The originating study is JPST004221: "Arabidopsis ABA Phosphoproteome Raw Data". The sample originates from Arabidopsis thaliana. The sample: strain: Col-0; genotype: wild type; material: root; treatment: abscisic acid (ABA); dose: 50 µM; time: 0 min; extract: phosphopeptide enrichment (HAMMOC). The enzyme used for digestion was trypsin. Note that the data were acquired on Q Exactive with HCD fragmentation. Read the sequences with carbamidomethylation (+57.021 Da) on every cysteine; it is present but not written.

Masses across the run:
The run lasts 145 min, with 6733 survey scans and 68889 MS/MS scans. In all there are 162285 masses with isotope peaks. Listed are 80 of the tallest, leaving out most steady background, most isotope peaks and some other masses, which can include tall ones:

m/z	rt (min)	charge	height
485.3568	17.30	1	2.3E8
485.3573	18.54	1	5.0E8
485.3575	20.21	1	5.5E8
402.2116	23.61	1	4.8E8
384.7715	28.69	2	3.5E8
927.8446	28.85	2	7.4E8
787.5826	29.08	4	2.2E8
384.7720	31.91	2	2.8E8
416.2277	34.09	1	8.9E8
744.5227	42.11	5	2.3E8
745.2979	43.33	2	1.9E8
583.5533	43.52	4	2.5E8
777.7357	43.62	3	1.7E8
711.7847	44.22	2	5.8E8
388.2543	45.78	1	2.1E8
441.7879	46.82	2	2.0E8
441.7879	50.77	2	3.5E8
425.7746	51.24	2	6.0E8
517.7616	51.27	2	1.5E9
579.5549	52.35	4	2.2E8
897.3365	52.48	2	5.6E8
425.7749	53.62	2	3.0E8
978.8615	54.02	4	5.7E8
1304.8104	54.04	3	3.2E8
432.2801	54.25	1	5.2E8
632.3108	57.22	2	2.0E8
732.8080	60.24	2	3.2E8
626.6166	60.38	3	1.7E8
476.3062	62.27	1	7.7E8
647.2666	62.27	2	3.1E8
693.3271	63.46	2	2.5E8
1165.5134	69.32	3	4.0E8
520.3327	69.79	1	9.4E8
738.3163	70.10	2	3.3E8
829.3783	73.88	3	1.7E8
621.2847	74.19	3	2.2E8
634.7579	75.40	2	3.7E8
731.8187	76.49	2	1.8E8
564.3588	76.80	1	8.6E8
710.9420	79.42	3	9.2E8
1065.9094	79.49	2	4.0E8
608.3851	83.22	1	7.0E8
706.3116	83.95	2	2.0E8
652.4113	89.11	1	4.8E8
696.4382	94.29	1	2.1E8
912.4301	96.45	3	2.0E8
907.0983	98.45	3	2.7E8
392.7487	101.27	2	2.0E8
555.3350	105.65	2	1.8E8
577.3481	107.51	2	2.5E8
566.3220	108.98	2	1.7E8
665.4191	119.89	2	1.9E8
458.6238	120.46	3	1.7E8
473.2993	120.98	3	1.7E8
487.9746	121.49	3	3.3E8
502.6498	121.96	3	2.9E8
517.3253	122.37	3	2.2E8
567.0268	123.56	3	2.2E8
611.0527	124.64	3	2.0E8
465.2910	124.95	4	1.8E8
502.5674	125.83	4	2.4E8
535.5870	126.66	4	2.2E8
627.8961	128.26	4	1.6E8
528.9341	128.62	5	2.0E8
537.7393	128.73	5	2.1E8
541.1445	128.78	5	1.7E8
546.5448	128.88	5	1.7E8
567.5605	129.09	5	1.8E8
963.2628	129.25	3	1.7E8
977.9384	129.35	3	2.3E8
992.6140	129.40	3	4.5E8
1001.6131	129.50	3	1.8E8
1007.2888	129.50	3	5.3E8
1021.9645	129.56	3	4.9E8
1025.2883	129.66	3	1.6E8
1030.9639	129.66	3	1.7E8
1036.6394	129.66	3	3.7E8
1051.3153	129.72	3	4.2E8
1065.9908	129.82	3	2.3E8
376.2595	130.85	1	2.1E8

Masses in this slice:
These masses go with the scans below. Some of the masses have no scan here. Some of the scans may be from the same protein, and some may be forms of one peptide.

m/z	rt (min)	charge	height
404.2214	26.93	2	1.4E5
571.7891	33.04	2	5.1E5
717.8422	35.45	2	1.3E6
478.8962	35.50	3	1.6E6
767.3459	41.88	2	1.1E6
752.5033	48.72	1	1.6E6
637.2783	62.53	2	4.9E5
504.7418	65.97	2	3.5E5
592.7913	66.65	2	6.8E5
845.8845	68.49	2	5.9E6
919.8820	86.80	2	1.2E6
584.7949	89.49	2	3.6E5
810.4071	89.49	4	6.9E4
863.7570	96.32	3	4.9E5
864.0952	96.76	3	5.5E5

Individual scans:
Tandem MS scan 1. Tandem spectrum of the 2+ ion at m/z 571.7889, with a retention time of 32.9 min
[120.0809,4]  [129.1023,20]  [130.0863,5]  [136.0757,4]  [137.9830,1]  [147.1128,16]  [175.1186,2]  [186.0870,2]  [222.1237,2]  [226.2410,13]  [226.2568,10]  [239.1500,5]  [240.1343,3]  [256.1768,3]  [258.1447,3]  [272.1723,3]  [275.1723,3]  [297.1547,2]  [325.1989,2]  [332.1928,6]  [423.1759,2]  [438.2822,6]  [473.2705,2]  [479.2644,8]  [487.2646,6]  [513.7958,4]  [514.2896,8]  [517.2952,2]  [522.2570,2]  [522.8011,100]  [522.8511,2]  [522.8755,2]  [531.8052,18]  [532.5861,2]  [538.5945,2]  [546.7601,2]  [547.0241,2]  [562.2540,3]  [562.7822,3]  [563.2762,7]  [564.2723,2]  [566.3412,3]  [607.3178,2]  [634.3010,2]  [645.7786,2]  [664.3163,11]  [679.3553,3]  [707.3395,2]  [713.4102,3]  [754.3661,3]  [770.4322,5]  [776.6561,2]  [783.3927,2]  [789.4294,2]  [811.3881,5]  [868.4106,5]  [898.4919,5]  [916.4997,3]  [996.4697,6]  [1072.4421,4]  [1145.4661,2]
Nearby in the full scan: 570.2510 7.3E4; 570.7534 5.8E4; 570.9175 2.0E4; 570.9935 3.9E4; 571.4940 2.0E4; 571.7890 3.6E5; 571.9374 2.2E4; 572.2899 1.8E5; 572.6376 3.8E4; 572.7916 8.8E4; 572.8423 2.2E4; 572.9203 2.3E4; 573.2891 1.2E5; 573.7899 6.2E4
Hits:
#1 VRS(ph)IQFGQK (prob. 0.99)
From: Small ribosomal subunit protein eS4z (RPS4A, Q93VH9) (or a close relative)
Fragment annotation: 120.0809 [imm. F] | 129.1023 [y1-H2O] | 130.0863 [y1-NH3] | 147.1128 [y1] | 186.0870 [int(GQ)] | 239.1500 [b2-NH3] | 240.1343 [y4^2+] | 256.1768 [b2] | 258.1447 [y2-NH3] | 275.1723 [y2] | 325.1989 [b3-H3PO4] | 332.1928 [y3] | 423.1759 [b3] | 438.2822 [b4-H3PO4] | 473.2705 [y8-H3PO4^2+] | 479.2644 [y4] | 522.2570 [y8^2+] | 522.8011 [precursor-H3PO4^2+] | 562.7822 [precursor-H2O^2+] | 563.2762 [precursor-NH3^2+] | 566.3412 [b5-H3PO4] | 607.3178 [y5] | 664.3163 [b5] | 713.4102 [b6-H3PO4] | 770.4322 [b7-H3PO4] | 783.3927 [a6] | 789.4294 [y7-H3PO4] | 811.3881 [b6] | 868.4106 [b7] | 898.4919 [b8-H3PO4] | 996.4697 [b8]

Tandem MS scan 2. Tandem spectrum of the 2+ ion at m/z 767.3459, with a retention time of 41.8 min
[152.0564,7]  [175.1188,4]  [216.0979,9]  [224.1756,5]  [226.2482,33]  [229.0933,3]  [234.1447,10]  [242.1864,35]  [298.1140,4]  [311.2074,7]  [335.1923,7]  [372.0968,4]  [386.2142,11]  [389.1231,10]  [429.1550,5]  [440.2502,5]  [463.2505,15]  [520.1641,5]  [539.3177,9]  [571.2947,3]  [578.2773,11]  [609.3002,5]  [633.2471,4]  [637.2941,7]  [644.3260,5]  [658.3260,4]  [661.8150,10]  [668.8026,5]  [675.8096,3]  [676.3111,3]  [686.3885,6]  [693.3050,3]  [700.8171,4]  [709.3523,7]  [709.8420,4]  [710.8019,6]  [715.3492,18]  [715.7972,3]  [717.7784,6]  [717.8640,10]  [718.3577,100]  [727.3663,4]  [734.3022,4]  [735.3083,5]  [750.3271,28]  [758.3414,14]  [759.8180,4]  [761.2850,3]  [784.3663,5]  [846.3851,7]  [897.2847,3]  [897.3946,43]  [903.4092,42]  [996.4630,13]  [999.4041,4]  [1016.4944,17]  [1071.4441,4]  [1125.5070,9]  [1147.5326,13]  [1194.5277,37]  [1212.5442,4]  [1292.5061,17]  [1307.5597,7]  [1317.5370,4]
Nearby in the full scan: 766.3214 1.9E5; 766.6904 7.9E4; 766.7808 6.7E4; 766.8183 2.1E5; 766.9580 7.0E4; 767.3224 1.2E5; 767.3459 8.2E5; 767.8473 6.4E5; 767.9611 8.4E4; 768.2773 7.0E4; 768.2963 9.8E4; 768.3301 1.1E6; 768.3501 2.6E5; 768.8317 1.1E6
Hits:
#1 LKS(ph)EVFGDDGATSK (prob. 0.99)
From: Protein CHROMATIN REMODELING 24 (CHR24, Q8W103)
Fragment annotation: 224.1756 [b2-H2O] | 234.1447 [y2] | 242.1864 [b2] | 311.2074 [b3-H3PO4] | 335.1923 [y3] | 440.2502 [b4-H3PO4] | 463.2505 [y5] | 539.3177 [b5-H3PO4] | 578.2773 [y6] | 609.3002 [a5] | 637.2941 [b5] | 661.8150 [y13-H3PO4^2+] | 686.3885 [b6-H3PO4] | 693.3050 [y7] | 710.8019 [y13^2+] | 718.3577 [precursor-H3PO4^2+] | 750.3271 [y8] | 758.3414 [precursor-H2O^2+] | 784.3663 [b6] | 897.3946 [y9] | 996.4630 [y10] | 1071.4441 [b9] | 1125.5070 [y11] | 1194.5277 [y12-H3PO4] | 1292.5061 [y12]
Apparently also in the isolation window: NNCMLGMGSGQPNR/2 at m/z 768.33, with 175.1188 [y1] | 229.0933 [b2] | 386.2142 [y3] | 389.1231 [b3] | 520.1641 [b4] | 571.2947 [y5] | 633.2471 [b5] | 658.3260 [y6] | 715.3492 [y7] | 846.3851 [y8] | 903.4092 [y9] | 1016.4944 [y10] | 1147.5326 [y11] | 1307.5597 [y12]

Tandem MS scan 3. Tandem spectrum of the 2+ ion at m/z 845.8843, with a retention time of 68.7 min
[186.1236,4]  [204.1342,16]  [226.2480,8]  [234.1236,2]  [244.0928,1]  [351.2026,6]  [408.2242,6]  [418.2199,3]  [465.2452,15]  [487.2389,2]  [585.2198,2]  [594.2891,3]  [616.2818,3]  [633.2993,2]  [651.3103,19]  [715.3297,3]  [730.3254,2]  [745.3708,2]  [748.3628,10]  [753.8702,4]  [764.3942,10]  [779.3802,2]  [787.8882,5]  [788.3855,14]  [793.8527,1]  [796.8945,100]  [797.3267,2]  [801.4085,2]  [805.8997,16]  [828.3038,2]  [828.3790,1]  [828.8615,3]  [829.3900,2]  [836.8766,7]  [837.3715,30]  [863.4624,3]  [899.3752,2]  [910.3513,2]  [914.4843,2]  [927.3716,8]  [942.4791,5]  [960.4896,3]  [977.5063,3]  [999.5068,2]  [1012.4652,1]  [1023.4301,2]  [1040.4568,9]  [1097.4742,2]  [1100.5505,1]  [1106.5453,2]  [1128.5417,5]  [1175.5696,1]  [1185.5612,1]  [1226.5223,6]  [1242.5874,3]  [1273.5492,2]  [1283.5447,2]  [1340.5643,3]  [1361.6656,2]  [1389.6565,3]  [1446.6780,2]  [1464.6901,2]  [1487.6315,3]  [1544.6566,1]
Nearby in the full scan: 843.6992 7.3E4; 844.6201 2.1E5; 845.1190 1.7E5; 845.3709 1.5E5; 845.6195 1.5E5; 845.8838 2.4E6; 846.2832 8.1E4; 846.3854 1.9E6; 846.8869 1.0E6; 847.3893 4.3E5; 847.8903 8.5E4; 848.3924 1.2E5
Hits:
#1 NFRS(ph)ENVLGEGGFGK (prob. 0.99)
From: Probable serine/threonine-protein kinase PIX13 (PIX13, Q9SII6)
Fragment annotation: 186.1236 [y2-H2O] | 204.1342 [y2] | 234.1236 [a2] | 244.0928 [int(EN)] | 351.2026 [y3] | 408.2242 [y4] | 418.2199 [b3] | 465.2452 [y5] | 487.2389 [b4-H3PO4] | 585.2198 [b4] | 594.2891 [y6] | 616.2818 [b5-H3PO4] | 633.2993 [y7-H2O] | 651.3103 [y7] | 715.3297 [y13^2+] | 730.3254 [b6-H3PO4] | 764.3942 [y8] | 796.8945 [precursor-H3PO4^2+] | 828.3038 [b6] | 829.3900 [b7-H3PO4] | 836.8766 [precursor-H2O^2+] | 837.3715 [precursor-NH3^2+] | 863.4624 [y9] | 899.3752 [a7] | 910.3513 [b7-NH3] | 927.3716 [b7] | 942.4791 [b8-H3PO4] | 977.5063 [y10] | 999.5068 [b9-H3PO4] | 1012.4652 [a8] | 1023.4301 [b8-NH3] | 1040.4568 [b8] | 1097.4742 [b9] | 1106.5453 [y11] | 1128.5417 [b10-H3PO4] | 1175.5696 [y12-H3PO4] | 1185.5612 [b11-H3PO4] | 1226.5223 [b10] | 1242.5874 [b12-H3PO4] | 1273.5492 [y12] | 1283.5447 [b11] | 1340.5643 [b12] | 1389.6565 [b13-H3PO4] | 1446.6780 [b14-H3PO4] | 1487.6315 [b13] | 1544.6566 [b14]

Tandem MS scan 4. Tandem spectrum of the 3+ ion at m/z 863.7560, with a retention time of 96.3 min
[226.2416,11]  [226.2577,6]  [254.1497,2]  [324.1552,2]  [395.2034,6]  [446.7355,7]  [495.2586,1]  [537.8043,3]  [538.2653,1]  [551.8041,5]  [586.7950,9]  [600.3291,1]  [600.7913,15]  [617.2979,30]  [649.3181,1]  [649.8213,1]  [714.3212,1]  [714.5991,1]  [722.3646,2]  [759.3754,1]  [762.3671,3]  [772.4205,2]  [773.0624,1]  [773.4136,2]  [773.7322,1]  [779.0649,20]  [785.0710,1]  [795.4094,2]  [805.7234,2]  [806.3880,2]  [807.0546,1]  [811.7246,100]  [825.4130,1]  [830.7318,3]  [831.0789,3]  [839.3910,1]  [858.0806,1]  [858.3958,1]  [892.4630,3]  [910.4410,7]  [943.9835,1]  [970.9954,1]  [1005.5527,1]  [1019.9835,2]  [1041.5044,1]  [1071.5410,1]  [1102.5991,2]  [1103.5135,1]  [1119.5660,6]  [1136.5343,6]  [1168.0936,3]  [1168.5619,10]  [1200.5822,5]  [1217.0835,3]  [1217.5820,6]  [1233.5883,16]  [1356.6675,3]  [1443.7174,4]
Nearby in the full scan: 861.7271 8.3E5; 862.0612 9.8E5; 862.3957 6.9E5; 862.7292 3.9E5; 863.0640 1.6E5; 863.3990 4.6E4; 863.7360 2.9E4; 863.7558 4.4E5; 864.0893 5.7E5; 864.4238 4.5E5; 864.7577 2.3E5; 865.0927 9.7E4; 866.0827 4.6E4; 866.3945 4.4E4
Hits:
#1 GVPPASNSRLS(ph)PLPPEPVGFDYGR (prob. 0.45)
#2 GVPPAS(ph)NSRLSPLPPEPVGFDYGR (prob. 0.35)
#3 GVPPASNS(ph)RLSPLPPEPVGFDYGR (prob. 0.05)
From: Secretory carrier-associated membrane protein 3 (SCAMP3, Q9M5P2)
Fragment annotation, assuming the first: 254.1497 [b3] | 324.1552 [int(PPE)] | 395.2034 [y3] | 617.2979 [y11^2+] | 714.3212 [y6] | 722.3646 [y13^2+] | 811.7246 [y22^3+] | 858.0806 [precursor-NH3^3+] | 910.4410 [y8] | 1119.5660 [y21-H3PO4^2+] | 1136.5343 [y10] | 1168.0936 [y22-H3PO4^2+] | 1168.5619 [y21^2+] | 1217.0835 [y22^2+] | 1217.5820 [y22^2+ iso1] | 1233.5883 [y11] | 1356.6675 [b13] | 1443.7174 [y13]

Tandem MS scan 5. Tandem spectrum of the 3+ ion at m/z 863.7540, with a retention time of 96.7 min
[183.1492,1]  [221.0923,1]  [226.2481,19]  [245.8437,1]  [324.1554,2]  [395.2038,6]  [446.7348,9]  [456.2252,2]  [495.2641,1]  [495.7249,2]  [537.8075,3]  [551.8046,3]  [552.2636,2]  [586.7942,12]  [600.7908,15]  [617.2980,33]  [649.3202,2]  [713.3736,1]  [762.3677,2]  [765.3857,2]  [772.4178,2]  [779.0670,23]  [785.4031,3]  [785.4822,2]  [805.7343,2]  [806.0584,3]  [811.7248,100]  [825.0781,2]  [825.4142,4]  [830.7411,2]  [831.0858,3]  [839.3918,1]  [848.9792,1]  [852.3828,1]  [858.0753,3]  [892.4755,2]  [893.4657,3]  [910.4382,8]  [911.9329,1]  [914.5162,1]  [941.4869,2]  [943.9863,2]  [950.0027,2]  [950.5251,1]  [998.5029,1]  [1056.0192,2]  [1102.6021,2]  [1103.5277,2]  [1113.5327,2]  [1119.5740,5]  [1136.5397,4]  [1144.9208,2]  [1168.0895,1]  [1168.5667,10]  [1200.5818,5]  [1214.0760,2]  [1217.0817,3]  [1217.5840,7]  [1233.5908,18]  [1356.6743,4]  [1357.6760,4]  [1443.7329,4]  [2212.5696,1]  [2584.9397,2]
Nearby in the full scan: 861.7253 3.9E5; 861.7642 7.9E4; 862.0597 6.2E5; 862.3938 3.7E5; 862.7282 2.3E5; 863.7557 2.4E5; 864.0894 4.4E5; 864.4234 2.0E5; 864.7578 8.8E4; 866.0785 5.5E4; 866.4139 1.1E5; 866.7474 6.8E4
Hits:
#1 GVPPASNSRLS(ph)PLPPEPVGFDYGR (prob. 0.45)
#2 GVPPAS(ph)NSRLSPLPPEPVGFDYGR (prob. 0.40)
#3 something else (prob. 0.15)
From: Secretory carrier-associated membrane protein 3 (SCAMP3, Q9M5P2)
Fragment annotation, assuming the first: 324.1554 [int(PPE)] | 395.2038 [y3] | 617.2980 [y11^2+] | 713.3736 [y13-H2O^2+] | 811.7248 [y22^3+] | 831.0858 [precursor-H3PO4^3+] | 858.0753 [precursor-NH3^3+] | 910.4382 [y8] | 1119.5740 [y21-H3PO4^2+] | 1136.5397 [y10] | 1168.0895 [y22-H3PO4^2+] | 1168.5667 [y21^2+] | 1217.0817 [y22^2+] | 1217.5840 [y22^2+ iso1] | 1233.5908 [y11] | 1356.6743 [b13] | 1357.6760 [b13 iso1] | 1443.7329 [y13]

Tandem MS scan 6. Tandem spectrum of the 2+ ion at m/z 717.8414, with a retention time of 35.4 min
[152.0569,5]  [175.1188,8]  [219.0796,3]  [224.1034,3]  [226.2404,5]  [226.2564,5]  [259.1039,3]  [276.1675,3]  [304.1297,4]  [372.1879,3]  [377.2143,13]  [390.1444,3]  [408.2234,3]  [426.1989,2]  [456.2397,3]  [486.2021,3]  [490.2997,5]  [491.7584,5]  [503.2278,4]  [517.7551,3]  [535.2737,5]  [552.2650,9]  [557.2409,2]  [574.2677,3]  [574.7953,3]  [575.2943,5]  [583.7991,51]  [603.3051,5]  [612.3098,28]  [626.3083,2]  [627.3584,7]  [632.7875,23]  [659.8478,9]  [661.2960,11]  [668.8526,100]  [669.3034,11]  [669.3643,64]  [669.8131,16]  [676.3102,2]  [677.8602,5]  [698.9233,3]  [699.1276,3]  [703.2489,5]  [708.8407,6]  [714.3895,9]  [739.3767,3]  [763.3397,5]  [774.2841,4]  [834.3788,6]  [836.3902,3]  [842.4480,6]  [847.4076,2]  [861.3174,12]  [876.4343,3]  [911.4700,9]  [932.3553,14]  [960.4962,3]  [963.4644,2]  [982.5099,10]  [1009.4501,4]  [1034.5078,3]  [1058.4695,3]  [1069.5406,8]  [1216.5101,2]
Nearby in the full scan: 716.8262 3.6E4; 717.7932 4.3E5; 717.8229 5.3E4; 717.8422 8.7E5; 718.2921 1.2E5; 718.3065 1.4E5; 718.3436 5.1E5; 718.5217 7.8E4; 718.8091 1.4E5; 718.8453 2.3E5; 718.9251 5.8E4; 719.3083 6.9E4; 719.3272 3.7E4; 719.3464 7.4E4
Hits:
#1 LGPSAS(ph)QSHITTR (prob. 0.99)
From: Probable serine/threonine-protein kinase PIX13 (PIX13, Q9SII6)
Fragment annotation: 175.1188 [y1] | 276.1675 [y2] | 377.2143 [y3] | 408.2234 [b5-H2O] | 456.2397 [y8-H3PO4^2+] | 490.2997 [y4] | 491.7584 [y9-H3PO4^2+] | 535.2737 [y10-H3PO4^2+] | 583.7991 [y11-H3PO4^2+] | 612.3098 [y12-H3PO4^2+] | 627.3584 [y5] | 632.7875 [y11^2+] | 661.2960 [y12^2+] | 668.8526 [precursor-H3PO4^2+] | 708.8407 [precursor-H2O^2+] | 714.3895 [y6] | 842.4480 [y7] | 847.4076 [b9-H3PO4] | 911.4700 [y8-H3PO4] | 960.4962 [b10-H3PO4] | 982.5099 [y9-H3PO4] | 1009.4501 [y8] | 1058.4695 [b10] | 1069.5406 [y10-H3PO4]

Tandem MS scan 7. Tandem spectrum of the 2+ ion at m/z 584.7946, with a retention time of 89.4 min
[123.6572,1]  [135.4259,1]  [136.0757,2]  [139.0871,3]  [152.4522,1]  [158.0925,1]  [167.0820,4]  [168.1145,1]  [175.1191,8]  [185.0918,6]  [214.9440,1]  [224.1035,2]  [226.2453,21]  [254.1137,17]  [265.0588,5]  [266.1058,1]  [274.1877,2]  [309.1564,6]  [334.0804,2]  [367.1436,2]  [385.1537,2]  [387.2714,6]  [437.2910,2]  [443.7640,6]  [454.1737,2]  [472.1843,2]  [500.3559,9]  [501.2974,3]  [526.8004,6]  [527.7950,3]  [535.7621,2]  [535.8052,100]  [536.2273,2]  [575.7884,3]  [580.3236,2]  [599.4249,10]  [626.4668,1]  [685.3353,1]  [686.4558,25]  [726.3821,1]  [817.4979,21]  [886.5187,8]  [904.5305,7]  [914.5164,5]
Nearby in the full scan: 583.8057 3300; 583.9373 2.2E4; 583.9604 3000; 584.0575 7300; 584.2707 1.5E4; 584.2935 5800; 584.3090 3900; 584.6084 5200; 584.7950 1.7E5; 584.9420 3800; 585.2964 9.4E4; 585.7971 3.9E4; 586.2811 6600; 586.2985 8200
Hits:
#1 S(ph)PSMSVLLVR (prob. 0.99)
From: Transducin/WD40 repeat-like superfamily protein (At5g02430, A0A178UCH9)
Fragment annotation: 158.0925 [y1-NH3] | 167.0820 [b2-H3PO4] | 175.1191 [y1] | 185.0918 [int(PS)] | 254.1137 [b3-H3PO4] | 265.0588 [b2] | 274.1877 [y2] | 334.0804 [b3-H2O] | 385.1537 [b4-H3PO4] | 387.2714 [y3] | 443.7640 [y8-H2O^2+] | 472.1843 [b5-H3PO4] | 500.3559 [y4] | 501.2974 [y9^2+] | 535.8052 [precursor-H3PO4^2+] | 575.7884 [precursor-H2O^2+] | 599.4249 [y5] | 686.4558 [y6] | 817.4979 [y7] | 886.5187 [y8-H2O] | 904.5305 [y8]

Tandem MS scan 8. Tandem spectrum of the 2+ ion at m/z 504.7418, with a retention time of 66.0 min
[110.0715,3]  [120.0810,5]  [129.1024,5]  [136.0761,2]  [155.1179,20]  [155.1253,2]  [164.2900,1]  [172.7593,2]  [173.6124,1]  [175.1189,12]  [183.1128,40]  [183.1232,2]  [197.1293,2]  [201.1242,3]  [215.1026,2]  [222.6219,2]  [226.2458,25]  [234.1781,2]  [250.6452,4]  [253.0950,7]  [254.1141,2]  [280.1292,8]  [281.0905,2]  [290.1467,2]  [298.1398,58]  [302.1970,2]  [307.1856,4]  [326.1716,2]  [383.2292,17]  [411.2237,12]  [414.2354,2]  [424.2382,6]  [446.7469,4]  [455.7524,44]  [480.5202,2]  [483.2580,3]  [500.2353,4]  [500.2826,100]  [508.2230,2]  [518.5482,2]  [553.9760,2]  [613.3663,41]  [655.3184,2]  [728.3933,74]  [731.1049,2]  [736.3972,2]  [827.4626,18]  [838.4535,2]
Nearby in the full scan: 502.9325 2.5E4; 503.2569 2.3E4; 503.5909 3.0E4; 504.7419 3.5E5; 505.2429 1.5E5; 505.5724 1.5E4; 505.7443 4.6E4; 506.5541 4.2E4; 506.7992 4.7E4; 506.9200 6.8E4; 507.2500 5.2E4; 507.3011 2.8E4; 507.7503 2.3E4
Hits:
#1 T(ph)VDIPLDR (prob. 0.99)
From: Secretory carrier-associated membrane protein 3 (SCAMP3, Q9M5P2) (or a close relative)
Fragment annotation: 175.1189 [y1] | 183.1128 [b2-H3PO4] | 215.1026 [int(VD)] | 250.6452 [y4^2+] | 253.0950 [a2] | 281.0905 [b2] | 290.1467 [y2] | 298.1398 [b3-H3PO4] | 307.1856 [y5^2+] | 326.1716 [int(DIP)] | 411.2237 [b4-H3PO4] | 414.2354 [y7^2+] | 455.7524 [precursor-H3PO4^2+] | 483.2580 [y4-NH3] | 500.2826 [y4] | 613.3663 [y5] | 728.3933 [y6] | 827.4626 [y7]

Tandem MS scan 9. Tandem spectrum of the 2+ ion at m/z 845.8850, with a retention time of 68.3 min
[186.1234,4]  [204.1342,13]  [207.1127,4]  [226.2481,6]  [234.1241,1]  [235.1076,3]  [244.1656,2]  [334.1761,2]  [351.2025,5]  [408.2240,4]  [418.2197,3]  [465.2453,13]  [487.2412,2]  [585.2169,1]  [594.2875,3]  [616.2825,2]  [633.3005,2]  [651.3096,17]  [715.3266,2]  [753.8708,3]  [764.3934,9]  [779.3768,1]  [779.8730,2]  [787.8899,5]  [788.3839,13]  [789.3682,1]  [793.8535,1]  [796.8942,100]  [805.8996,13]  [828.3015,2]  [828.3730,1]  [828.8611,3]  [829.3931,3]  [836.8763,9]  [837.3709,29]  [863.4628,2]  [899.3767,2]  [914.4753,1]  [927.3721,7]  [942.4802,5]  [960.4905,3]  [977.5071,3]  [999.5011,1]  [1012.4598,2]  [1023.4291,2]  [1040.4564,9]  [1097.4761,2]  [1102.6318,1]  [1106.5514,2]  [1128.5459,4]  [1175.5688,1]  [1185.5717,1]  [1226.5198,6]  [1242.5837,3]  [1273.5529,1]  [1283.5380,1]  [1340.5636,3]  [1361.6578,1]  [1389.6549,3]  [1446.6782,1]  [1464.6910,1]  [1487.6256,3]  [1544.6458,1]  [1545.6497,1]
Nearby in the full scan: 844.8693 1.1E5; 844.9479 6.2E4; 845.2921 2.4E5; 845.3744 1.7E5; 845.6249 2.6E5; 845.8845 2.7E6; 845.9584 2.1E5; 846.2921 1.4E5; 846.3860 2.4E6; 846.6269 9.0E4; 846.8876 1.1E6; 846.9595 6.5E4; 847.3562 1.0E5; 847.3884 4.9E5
Same precursor as scan 3 and at about the same time. Recurring here: that scan's y6, y7, y8, y9, y10, y11, y12 and y13^2+.
Hits:
#1 NFRS(ph)ENVLGEGGFGK (prob. 0.99)
From: Probable serine/threonine-protein kinase PIX13 (PIX13, Q9SII6)
Fragment annotation: 186.1234 [y2-H2O] | 204.1342 [y2] | 234.1241 [a2] | 334.1761 [y3-NH3] | 351.2025 [y3] | 408.2240 [y4] | 418.2197 [b3] | 465.2453 [y5] | 487.2412 [b4-H3PO4] | 585.2169 [b4] | 594.2875 [y6] | 616.2825 [b5-H3PO4] | 633.3005 [y7-H2O] | 651.3096 [y7] | 715.3266 [y13^2+] | 764.3934 [y8] | 796.8942 [precursor-H3PO4^2+] | 828.3015 [b6] | 829.3931 [b7-H3PO4] | 836.8763 [precursor-H2O^2+] | 837.3709 [precursor-NH3^2+] | 863.4628 [y9] | 899.3767 [a7] | 927.3721 [b7] | 942.4802 [b8-H3PO4] | 977.5071 [y10] | 999.5011 [b9-H3PO4] | 1012.4598 [a8] | 1023.4291 [b8-NH3] | 1040.4564 [b8] | 1097.4761 [b9] | 1106.5514 [y11] | 1128.5459 [b10-H3PO4] | 1175.5688 [y12-H3PO4] | 1185.5717 [b11-H3PO4] | 1226.5198 [b10] | 1242.5837 [b12-H3PO4] | 1273.5529 [y12] | 1283.5380 [b11] | 1340.5636 [b12] | 1389.6549 [b13-H3PO4] | 1446.6782 [b14-H3PO4] | 1487.6256 [b13] | 1544.6458 [b14] | 1545.6497 [b14 iso1]

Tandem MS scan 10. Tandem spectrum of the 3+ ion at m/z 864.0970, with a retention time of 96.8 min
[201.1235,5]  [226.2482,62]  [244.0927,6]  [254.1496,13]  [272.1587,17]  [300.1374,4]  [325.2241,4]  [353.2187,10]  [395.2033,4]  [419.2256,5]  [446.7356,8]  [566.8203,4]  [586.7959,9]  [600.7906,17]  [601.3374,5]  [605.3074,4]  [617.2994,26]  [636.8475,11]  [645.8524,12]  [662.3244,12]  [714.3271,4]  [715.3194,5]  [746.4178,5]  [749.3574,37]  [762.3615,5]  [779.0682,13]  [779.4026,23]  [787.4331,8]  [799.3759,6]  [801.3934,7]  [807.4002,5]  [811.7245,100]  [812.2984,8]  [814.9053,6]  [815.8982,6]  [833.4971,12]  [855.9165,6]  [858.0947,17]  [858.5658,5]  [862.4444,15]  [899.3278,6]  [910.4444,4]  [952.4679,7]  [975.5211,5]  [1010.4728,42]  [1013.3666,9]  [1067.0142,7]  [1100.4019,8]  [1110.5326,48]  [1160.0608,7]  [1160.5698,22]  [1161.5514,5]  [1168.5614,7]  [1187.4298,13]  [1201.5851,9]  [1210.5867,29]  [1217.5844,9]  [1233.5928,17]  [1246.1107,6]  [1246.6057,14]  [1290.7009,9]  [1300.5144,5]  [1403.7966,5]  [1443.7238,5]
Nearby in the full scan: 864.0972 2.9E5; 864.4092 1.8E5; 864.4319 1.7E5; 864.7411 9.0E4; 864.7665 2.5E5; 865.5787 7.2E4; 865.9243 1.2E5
Hits:
#1 GVPPASNSRLS(ph)PLPPEPVGFDYGR selected as M+1 (prob. 0.50)
#2 GVPPAS(ph)NSRLSPLPPEPVGFDYGR selected as M+1 (prob. 0.05)
#3 GVPPASNS(ph)RLSPLPPEPVGFDYGR selected as M+1 (prob. 0.05)
#4 something else (prob. 0.40)
From: Secretory carrier-associated membrane protein 3 (SCAMP3, Q9M5P2), if the peptide is right
Fragment annotation, assuming the first: 254.1496 [b3] | 395.2033 [y3] | 605.3074 [b7-H2O] | 617.2994 [y11^2+] | 714.3271 [y6] | 811.7245 [y22^3+] | 910.4444 [y8] | 1160.0608 [y21-NH3^2+] | 1160.5698 [y21-NH3^2+ iso1] | 1168.5614 [y21^2+] | 1233.5928 [y11] | 1443.7238 [y13]

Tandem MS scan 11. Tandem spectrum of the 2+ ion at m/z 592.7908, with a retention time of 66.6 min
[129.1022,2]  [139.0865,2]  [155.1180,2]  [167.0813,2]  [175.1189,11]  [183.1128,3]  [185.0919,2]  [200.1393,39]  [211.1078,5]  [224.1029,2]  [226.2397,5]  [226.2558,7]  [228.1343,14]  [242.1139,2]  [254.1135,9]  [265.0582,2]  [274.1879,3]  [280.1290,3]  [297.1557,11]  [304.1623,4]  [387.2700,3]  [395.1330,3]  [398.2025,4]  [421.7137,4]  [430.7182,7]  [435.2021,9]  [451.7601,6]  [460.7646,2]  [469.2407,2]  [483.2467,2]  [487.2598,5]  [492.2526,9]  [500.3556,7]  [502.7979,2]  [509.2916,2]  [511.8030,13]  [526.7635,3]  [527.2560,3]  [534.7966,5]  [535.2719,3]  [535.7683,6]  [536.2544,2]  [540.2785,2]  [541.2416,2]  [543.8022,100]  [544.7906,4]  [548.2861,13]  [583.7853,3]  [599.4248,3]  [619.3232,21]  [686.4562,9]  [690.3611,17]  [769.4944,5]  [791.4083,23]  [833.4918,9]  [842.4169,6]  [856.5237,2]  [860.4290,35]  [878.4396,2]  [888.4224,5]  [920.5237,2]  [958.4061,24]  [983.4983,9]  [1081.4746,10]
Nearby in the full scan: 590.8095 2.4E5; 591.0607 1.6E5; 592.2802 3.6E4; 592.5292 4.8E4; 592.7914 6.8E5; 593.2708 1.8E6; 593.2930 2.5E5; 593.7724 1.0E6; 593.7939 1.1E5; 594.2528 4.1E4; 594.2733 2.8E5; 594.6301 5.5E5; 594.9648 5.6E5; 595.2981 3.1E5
Against scan 7, this peptide measures about 15.99 Da heavier. The peaks in common include scan 7's b2, y1, y2, y3, y4, y5 and y6. Moved by the same mass, divided by the ion's charge: that scan's y7 to 833.4918, y8 to 920.5237, y9^2+ to 509.2916.
Hits:
#1 S(ph)PSM(ox)SVLLVR (prob. 0.99)
From: Transducin/WD40 repeat-like superfamily protein (At5g02430, A0A178UCH9)
Fragment annotation: 167.0813 [b2-H3PO4] | 175.1189 [y1] | 254.1135 [b3-H3PO4] | 265.0582 [b2] | 274.1879 [y2] | 387.2700 [y3] | 451.7601 [y8-H2O^2+] | 460.7646 [y8^2+] | 500.3556 [y4] | 509.2916 [y9^2+] | 543.8022 [precursor-H3PO4^2+] | 583.7853 [precursor-H2O^2+] | 599.4248 [y5] | 686.4562 [y6] | 769.4944 [y7-CH4SO] | 833.4918 [y7] | 856.5237 [y8-CH4SO] | 920.5237 [y8]

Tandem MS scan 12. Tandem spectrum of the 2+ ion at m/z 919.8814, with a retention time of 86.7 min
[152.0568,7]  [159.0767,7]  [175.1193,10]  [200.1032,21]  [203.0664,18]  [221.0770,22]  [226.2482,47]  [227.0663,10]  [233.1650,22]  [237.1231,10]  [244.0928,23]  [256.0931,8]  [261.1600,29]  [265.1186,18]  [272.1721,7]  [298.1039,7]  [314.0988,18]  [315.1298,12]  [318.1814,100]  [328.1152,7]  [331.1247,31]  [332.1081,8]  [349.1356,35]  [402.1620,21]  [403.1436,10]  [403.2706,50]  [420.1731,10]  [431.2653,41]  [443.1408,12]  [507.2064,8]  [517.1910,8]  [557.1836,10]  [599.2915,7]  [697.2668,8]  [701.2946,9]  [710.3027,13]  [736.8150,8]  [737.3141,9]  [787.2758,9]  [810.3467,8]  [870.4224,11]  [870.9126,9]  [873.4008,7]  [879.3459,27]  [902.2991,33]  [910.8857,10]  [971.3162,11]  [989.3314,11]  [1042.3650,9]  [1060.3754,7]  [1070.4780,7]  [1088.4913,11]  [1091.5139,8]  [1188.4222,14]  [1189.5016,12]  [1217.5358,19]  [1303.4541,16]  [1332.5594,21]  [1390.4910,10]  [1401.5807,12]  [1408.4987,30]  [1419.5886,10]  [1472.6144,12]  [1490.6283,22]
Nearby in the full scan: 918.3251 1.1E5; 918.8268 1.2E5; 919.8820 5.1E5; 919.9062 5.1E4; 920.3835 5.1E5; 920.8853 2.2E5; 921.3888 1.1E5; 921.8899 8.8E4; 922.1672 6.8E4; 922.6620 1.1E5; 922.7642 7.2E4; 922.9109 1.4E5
Hits:
#1 IFGLPDDDNTEDSAQDS (prob. 0.99)
From: Pre-mRNA-processing factor 19 homolog 1 (PRP19A, Q94BR4)
Fragment annotation: 159.0767 [int(SA)] | 200.1032 [int(AQ)] | 203.0664 [y2-H2O] | 221.0770 [y2] | 233.1650 [a2] | 244.0928 [int(QD)] | 261.1600 [b2] | 315.1298 [int(AQD)] | 318.1814 [b3] | 328.1152 [int(PDD)] | 331.1247 [y3-H2O] | 332.1081 [y3-NH3] | 349.1356 [y3] | 402.1620 [y4-H2O] | 403.1436 [y4-NH3] | 403.2706 [a4] | 420.1731 [y4] | 431.2653 [b4] | 443.1408 [int(PDDD)] | 507.2064 [y5] | 557.1836 [int(PDDDN)] | 873.4008 [b8] | 910.8857 [precursor-H2O^2+] | 1070.4780 [b10-H2O] | 1088.4913 [b10] | 1217.5358 [b11] | 1332.5594 [b12] | 1390.4910 [y13-H2O] | 1401.5807 [b13-H2O] | 1408.4987 [y13] | 1419.5886 [b13] | 1472.6144 [b14-H2O] | 1490.6283 [b14]

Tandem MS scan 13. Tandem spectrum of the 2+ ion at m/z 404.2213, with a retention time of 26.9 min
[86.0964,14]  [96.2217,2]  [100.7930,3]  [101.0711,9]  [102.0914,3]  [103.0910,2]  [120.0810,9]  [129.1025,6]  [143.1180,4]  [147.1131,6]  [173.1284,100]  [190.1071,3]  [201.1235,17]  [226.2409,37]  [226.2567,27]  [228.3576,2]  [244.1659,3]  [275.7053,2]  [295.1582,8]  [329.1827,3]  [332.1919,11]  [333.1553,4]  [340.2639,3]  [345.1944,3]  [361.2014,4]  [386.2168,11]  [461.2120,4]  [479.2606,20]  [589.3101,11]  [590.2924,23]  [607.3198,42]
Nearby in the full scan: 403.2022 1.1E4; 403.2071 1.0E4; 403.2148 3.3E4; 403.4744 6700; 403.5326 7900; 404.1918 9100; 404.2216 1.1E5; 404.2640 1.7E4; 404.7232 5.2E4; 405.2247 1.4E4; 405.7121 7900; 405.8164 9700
Relative to scan 1, this peptide measures about 335.14 Da lighter. Recurring here: that scan's y1, y3, y4 and y5. Moved by the same mass: scan 1's b5 to 329.1827 (b3 here).
Hits:
#1 SIQFGQK (prob. 0.95)
From: Small ribosomal subunit protein eS4z (RPS4A, Q93VH9) (or a close relative)
Fragment annotation: 86.0964 [imm. L/I] | 101.0711 [imm. Q] | 120.0810 [imm. F] | 129.1025 [y1-H2O] | 147.1131 [y1] | 173.1284 [a2] | 201.1235 [b2] | 329.1827 [b3] | 332.1919 [y3] | 333.1553 [int(QFG)] | 461.2120 [int(QFGQ)] | 479.2606 [y4] | 590.2924 [y5-NH3] | 607.3198 [y5]

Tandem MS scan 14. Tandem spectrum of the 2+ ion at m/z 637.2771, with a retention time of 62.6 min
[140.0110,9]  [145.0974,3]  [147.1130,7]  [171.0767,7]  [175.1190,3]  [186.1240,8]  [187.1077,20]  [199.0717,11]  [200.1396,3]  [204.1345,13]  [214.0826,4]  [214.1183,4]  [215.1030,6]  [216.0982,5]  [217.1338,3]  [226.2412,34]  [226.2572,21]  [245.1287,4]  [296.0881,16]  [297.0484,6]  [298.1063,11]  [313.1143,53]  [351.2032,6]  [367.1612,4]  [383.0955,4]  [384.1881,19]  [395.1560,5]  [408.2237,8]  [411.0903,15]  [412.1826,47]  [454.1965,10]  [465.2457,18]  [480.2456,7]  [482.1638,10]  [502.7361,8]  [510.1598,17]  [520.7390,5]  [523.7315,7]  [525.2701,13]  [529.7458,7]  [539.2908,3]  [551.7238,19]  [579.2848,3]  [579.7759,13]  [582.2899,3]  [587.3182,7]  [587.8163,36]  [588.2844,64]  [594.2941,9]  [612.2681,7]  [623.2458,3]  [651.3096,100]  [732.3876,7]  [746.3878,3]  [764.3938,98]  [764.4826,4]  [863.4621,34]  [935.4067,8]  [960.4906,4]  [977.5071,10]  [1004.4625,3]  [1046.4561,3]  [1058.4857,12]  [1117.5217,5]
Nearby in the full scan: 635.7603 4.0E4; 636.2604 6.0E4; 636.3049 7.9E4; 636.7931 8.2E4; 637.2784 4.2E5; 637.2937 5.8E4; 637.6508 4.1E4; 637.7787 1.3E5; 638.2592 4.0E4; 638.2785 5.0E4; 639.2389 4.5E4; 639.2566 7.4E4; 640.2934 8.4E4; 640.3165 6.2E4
Compared with scan 3, this peptide measures about 417.21 Da lighter. The peaks in common include that scan's y3, y4, y5, y6, y7, y8, y9 and y10. Moved by the same mass: scan 3's b6 to 411.0903 (b3 here), b7 to 510.1598 (b4 here), b8 to 623.2458 (b5 here).
Hits:
#1 S(ph)ENVLGEGGFGK (prob. 0.99)
From: Probable serine/threonine-protein kinase PIX13 (PIX13, Q9SII6)
Fragment annotation: 140.0110 [a1] | 147.1130 [y1] | 186.1240 [y2-H2O] | 187.1077 [y2-NH3] | 199.0717 [b2-H3PO4] | 204.1345 [y2] | 214.1183 [int(NV)] | 297.0484 [b2] | 313.1143 [b3-H3PO4] | 351.2032 [y3] | 383.0955 [a3] | 408.2237 [y4] | 411.0903 [b3] | 412.1826 [b4-H3PO4] | 465.2457 [y5] | 482.1638 [a4] | 510.1598 [b4] | 525.2701 [b5-H3PO4] | 582.2899 [b6-H3PO4] | 588.2844 [precursor-H3PO4^2+] | 594.2941 [y6] | 623.2458 [b5] | 651.3096 [y7] | 746.3878 [y8-H2O] | 764.3938 [y8] | 863.4621 [y9] | 977.5071 [y10]

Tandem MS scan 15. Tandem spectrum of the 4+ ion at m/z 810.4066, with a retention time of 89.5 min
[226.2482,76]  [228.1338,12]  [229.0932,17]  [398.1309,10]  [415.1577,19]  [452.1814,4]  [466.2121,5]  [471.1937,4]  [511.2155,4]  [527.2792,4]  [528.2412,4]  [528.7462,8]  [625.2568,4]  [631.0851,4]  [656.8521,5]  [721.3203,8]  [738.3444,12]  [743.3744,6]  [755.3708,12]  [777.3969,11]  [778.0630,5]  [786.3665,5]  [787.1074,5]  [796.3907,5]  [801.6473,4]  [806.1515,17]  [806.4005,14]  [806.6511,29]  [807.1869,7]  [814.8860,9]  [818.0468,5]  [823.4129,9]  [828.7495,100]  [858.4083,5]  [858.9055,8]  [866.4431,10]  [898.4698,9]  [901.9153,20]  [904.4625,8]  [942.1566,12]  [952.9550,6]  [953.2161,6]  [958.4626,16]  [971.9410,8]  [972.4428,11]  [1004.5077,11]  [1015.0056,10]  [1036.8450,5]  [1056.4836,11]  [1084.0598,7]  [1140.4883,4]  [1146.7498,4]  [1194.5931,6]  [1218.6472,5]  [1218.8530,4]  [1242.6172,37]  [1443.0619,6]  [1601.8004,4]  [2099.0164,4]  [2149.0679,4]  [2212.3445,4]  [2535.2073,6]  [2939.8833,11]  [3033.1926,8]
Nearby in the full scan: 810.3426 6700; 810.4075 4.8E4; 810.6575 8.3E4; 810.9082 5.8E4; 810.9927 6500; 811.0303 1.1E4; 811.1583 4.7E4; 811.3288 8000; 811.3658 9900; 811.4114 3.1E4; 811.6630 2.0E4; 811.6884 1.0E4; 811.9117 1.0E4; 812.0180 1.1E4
Hits:
#1 NNGELNLPGSTLILSSSVEKEPSSHQGSGSGR (prob. 0.90)
From: AT-rich interactive domain-containing protein 6 (ARID6, C0SUW7)
Fragment annotation: 228.1338 [int(LN)] | 229.0932 [b2] | 398.1309 [b4-NH3] | 415.1577 [b4] | 511.2155 [b5-NH3] | 528.2412 [b5] | 528.7462 [y11^2+] | 625.2568 [b6-NH3] | 738.3444 [b7-NH3] | 755.3708 [b7] | 777.3969 [y23^3+] | 796.3907 [y24^3+] | 806.1515 [precursor-NH3^4+] | 806.4005 [precursor-NH3^4+ iso1] | 806.6511 [precursor-NH3^4+ iso2] | 814.8860 [y16^2+] | 828.7495 [y25^3+] | 858.4083 [y17^2+] | 858.9055 [y17^2+ iso1] | 866.4431 [y26^3+] | 901.9153 [y18^2+] | 904.4625 [y27^3+] | 942.1566 [y28^3+] | 958.4626 [y19^2+] | 1015.0056 [y20^2+] | 1056.4836 [y11] | 1242.6172 [y25^2+]

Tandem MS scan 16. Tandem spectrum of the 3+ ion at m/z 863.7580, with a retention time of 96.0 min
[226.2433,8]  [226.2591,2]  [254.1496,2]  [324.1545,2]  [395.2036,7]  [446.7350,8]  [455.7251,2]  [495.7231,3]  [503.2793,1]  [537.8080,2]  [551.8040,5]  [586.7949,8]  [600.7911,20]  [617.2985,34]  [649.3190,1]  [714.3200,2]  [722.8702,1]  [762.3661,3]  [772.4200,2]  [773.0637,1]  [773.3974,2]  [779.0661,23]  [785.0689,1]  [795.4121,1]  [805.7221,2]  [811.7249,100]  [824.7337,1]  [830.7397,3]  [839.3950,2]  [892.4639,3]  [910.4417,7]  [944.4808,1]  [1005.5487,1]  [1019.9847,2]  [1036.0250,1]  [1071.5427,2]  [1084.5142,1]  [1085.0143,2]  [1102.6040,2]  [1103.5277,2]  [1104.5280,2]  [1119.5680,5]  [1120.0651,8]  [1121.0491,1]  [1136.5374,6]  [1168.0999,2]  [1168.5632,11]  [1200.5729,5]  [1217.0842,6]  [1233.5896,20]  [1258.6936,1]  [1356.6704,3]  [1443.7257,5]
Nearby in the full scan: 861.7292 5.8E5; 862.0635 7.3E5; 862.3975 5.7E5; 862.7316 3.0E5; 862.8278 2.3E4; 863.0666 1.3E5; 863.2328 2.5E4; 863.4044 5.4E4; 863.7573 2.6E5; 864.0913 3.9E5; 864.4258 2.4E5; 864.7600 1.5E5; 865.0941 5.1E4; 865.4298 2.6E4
Hits:
#1 GVPPASNSRLS(ph)PLPPEPVGFDYGR (prob. 0.70)
#2 GVPPAS(ph)NSRLSPLPPEPVGFDYGR (prob. 0.10)
#3 GVPPASNS(ph)RLSPLPPEPVGFDYGR (prob. 0.10)
From: Secretory carrier-associated membrane protein 3 (SCAMP3, Q9M5P2)
Fragment annotation, assuming the first: 254.1496 [b3] | 324.1545 [int(PPE)] | 395.2036 [y3] | 455.7251 [y8^2+] | 617.2985 [y11^2+] | 714.3200 [y6] | 811.7249 [y22^3+] | 910.4417 [y8] | 1084.5142 [y19^2+] | 1085.0143 [y19^2+ iso1] | 1119.5680 [y21-H3PO4^2+] | 1120.0651 [y21-H3PO4^2+ iso1] | 1136.5374 [y10] | 1168.0999 [y22-H3PO4^2+] | 1168.5632 [y21^2+] | 1217.0842 [y22^2+] | 1233.5896 [y11] | 1258.6936 [b13-H3PO4] | 1356.6704 [b13] | 1443.7257 [y13]

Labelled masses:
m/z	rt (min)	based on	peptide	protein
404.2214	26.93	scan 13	SIQFGQK	RPS4A (or a close relative)
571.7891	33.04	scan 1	VRS(ph)IQFGQK	RPS4A (or a close relative)
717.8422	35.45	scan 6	LGPSAS(ph)QSHITTR	PIX13
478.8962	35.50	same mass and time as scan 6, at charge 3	LGPSAS(ph)QSHITTR	PIX13
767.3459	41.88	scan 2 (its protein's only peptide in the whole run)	LKS(ph)EVFGDDGATSK	CHR24 (rests on one peptide)
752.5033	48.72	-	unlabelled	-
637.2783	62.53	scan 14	S(ph)ENVLGEGGFGK	PIX13
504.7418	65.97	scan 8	T(ph)VDIPLDR	SCAMP3 (or a close relative)
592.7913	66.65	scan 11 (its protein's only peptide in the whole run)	S(ph)PSM(ox)SVLLVR	Transducin/WD40 repeat-like superfamily protein (A0A178UCH9) (rests on one peptide)
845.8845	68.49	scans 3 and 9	NFRS(ph)ENVLGEGGFGK	PIX13
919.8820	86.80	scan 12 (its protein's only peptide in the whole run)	IFGLPDDDNTEDSAQDS	PRP19A (rests on one peptide)
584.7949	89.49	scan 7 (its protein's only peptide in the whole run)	S(ph)PSMSVLLVR	Transducin/WD40 repeat-like superfamily protein (A0A178UCH9) (rests on one peptide)
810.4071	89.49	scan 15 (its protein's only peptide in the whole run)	NNGELNLPGSTLILSSSVEKEPSSHQGSGSGR	ARID6 (rests on one peptide)
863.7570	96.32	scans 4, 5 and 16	GVPPASNSRLS(ph)PLPPEPVGFDYGR (site uncertain)	SCAMP3
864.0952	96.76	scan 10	GVPPASNSRLS(ph)PLPPEPVGFDYGR selected as M+1 (only a guess)	SCAMP3, if the peptide is right

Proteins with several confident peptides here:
- Scans 1 and 13: 2 peptides of Small ribosomal subunit protein eS4z (RPS4A, Q93VH9). These scans cover residues 126-134 of its 261 residues. Each could also come from a close relative.
- Scans 3, 6, 9 and 14: 3 peptides of Probable serine/threonine-protein kinase PIX13 (PIX13, Q9SII6). These scans cover residues 86-100 and 244-256 of its 414 residues.
- Scans 4, 5, 8 and 16: 2 peptides of Secretory carrier-associated membrane protein 3 (SCAMP3, Q9M5P2). These scans cover residues 24-55 of its 289 residues. 1 of the peptides could also come from a close relative. Scan 10 may belong here too.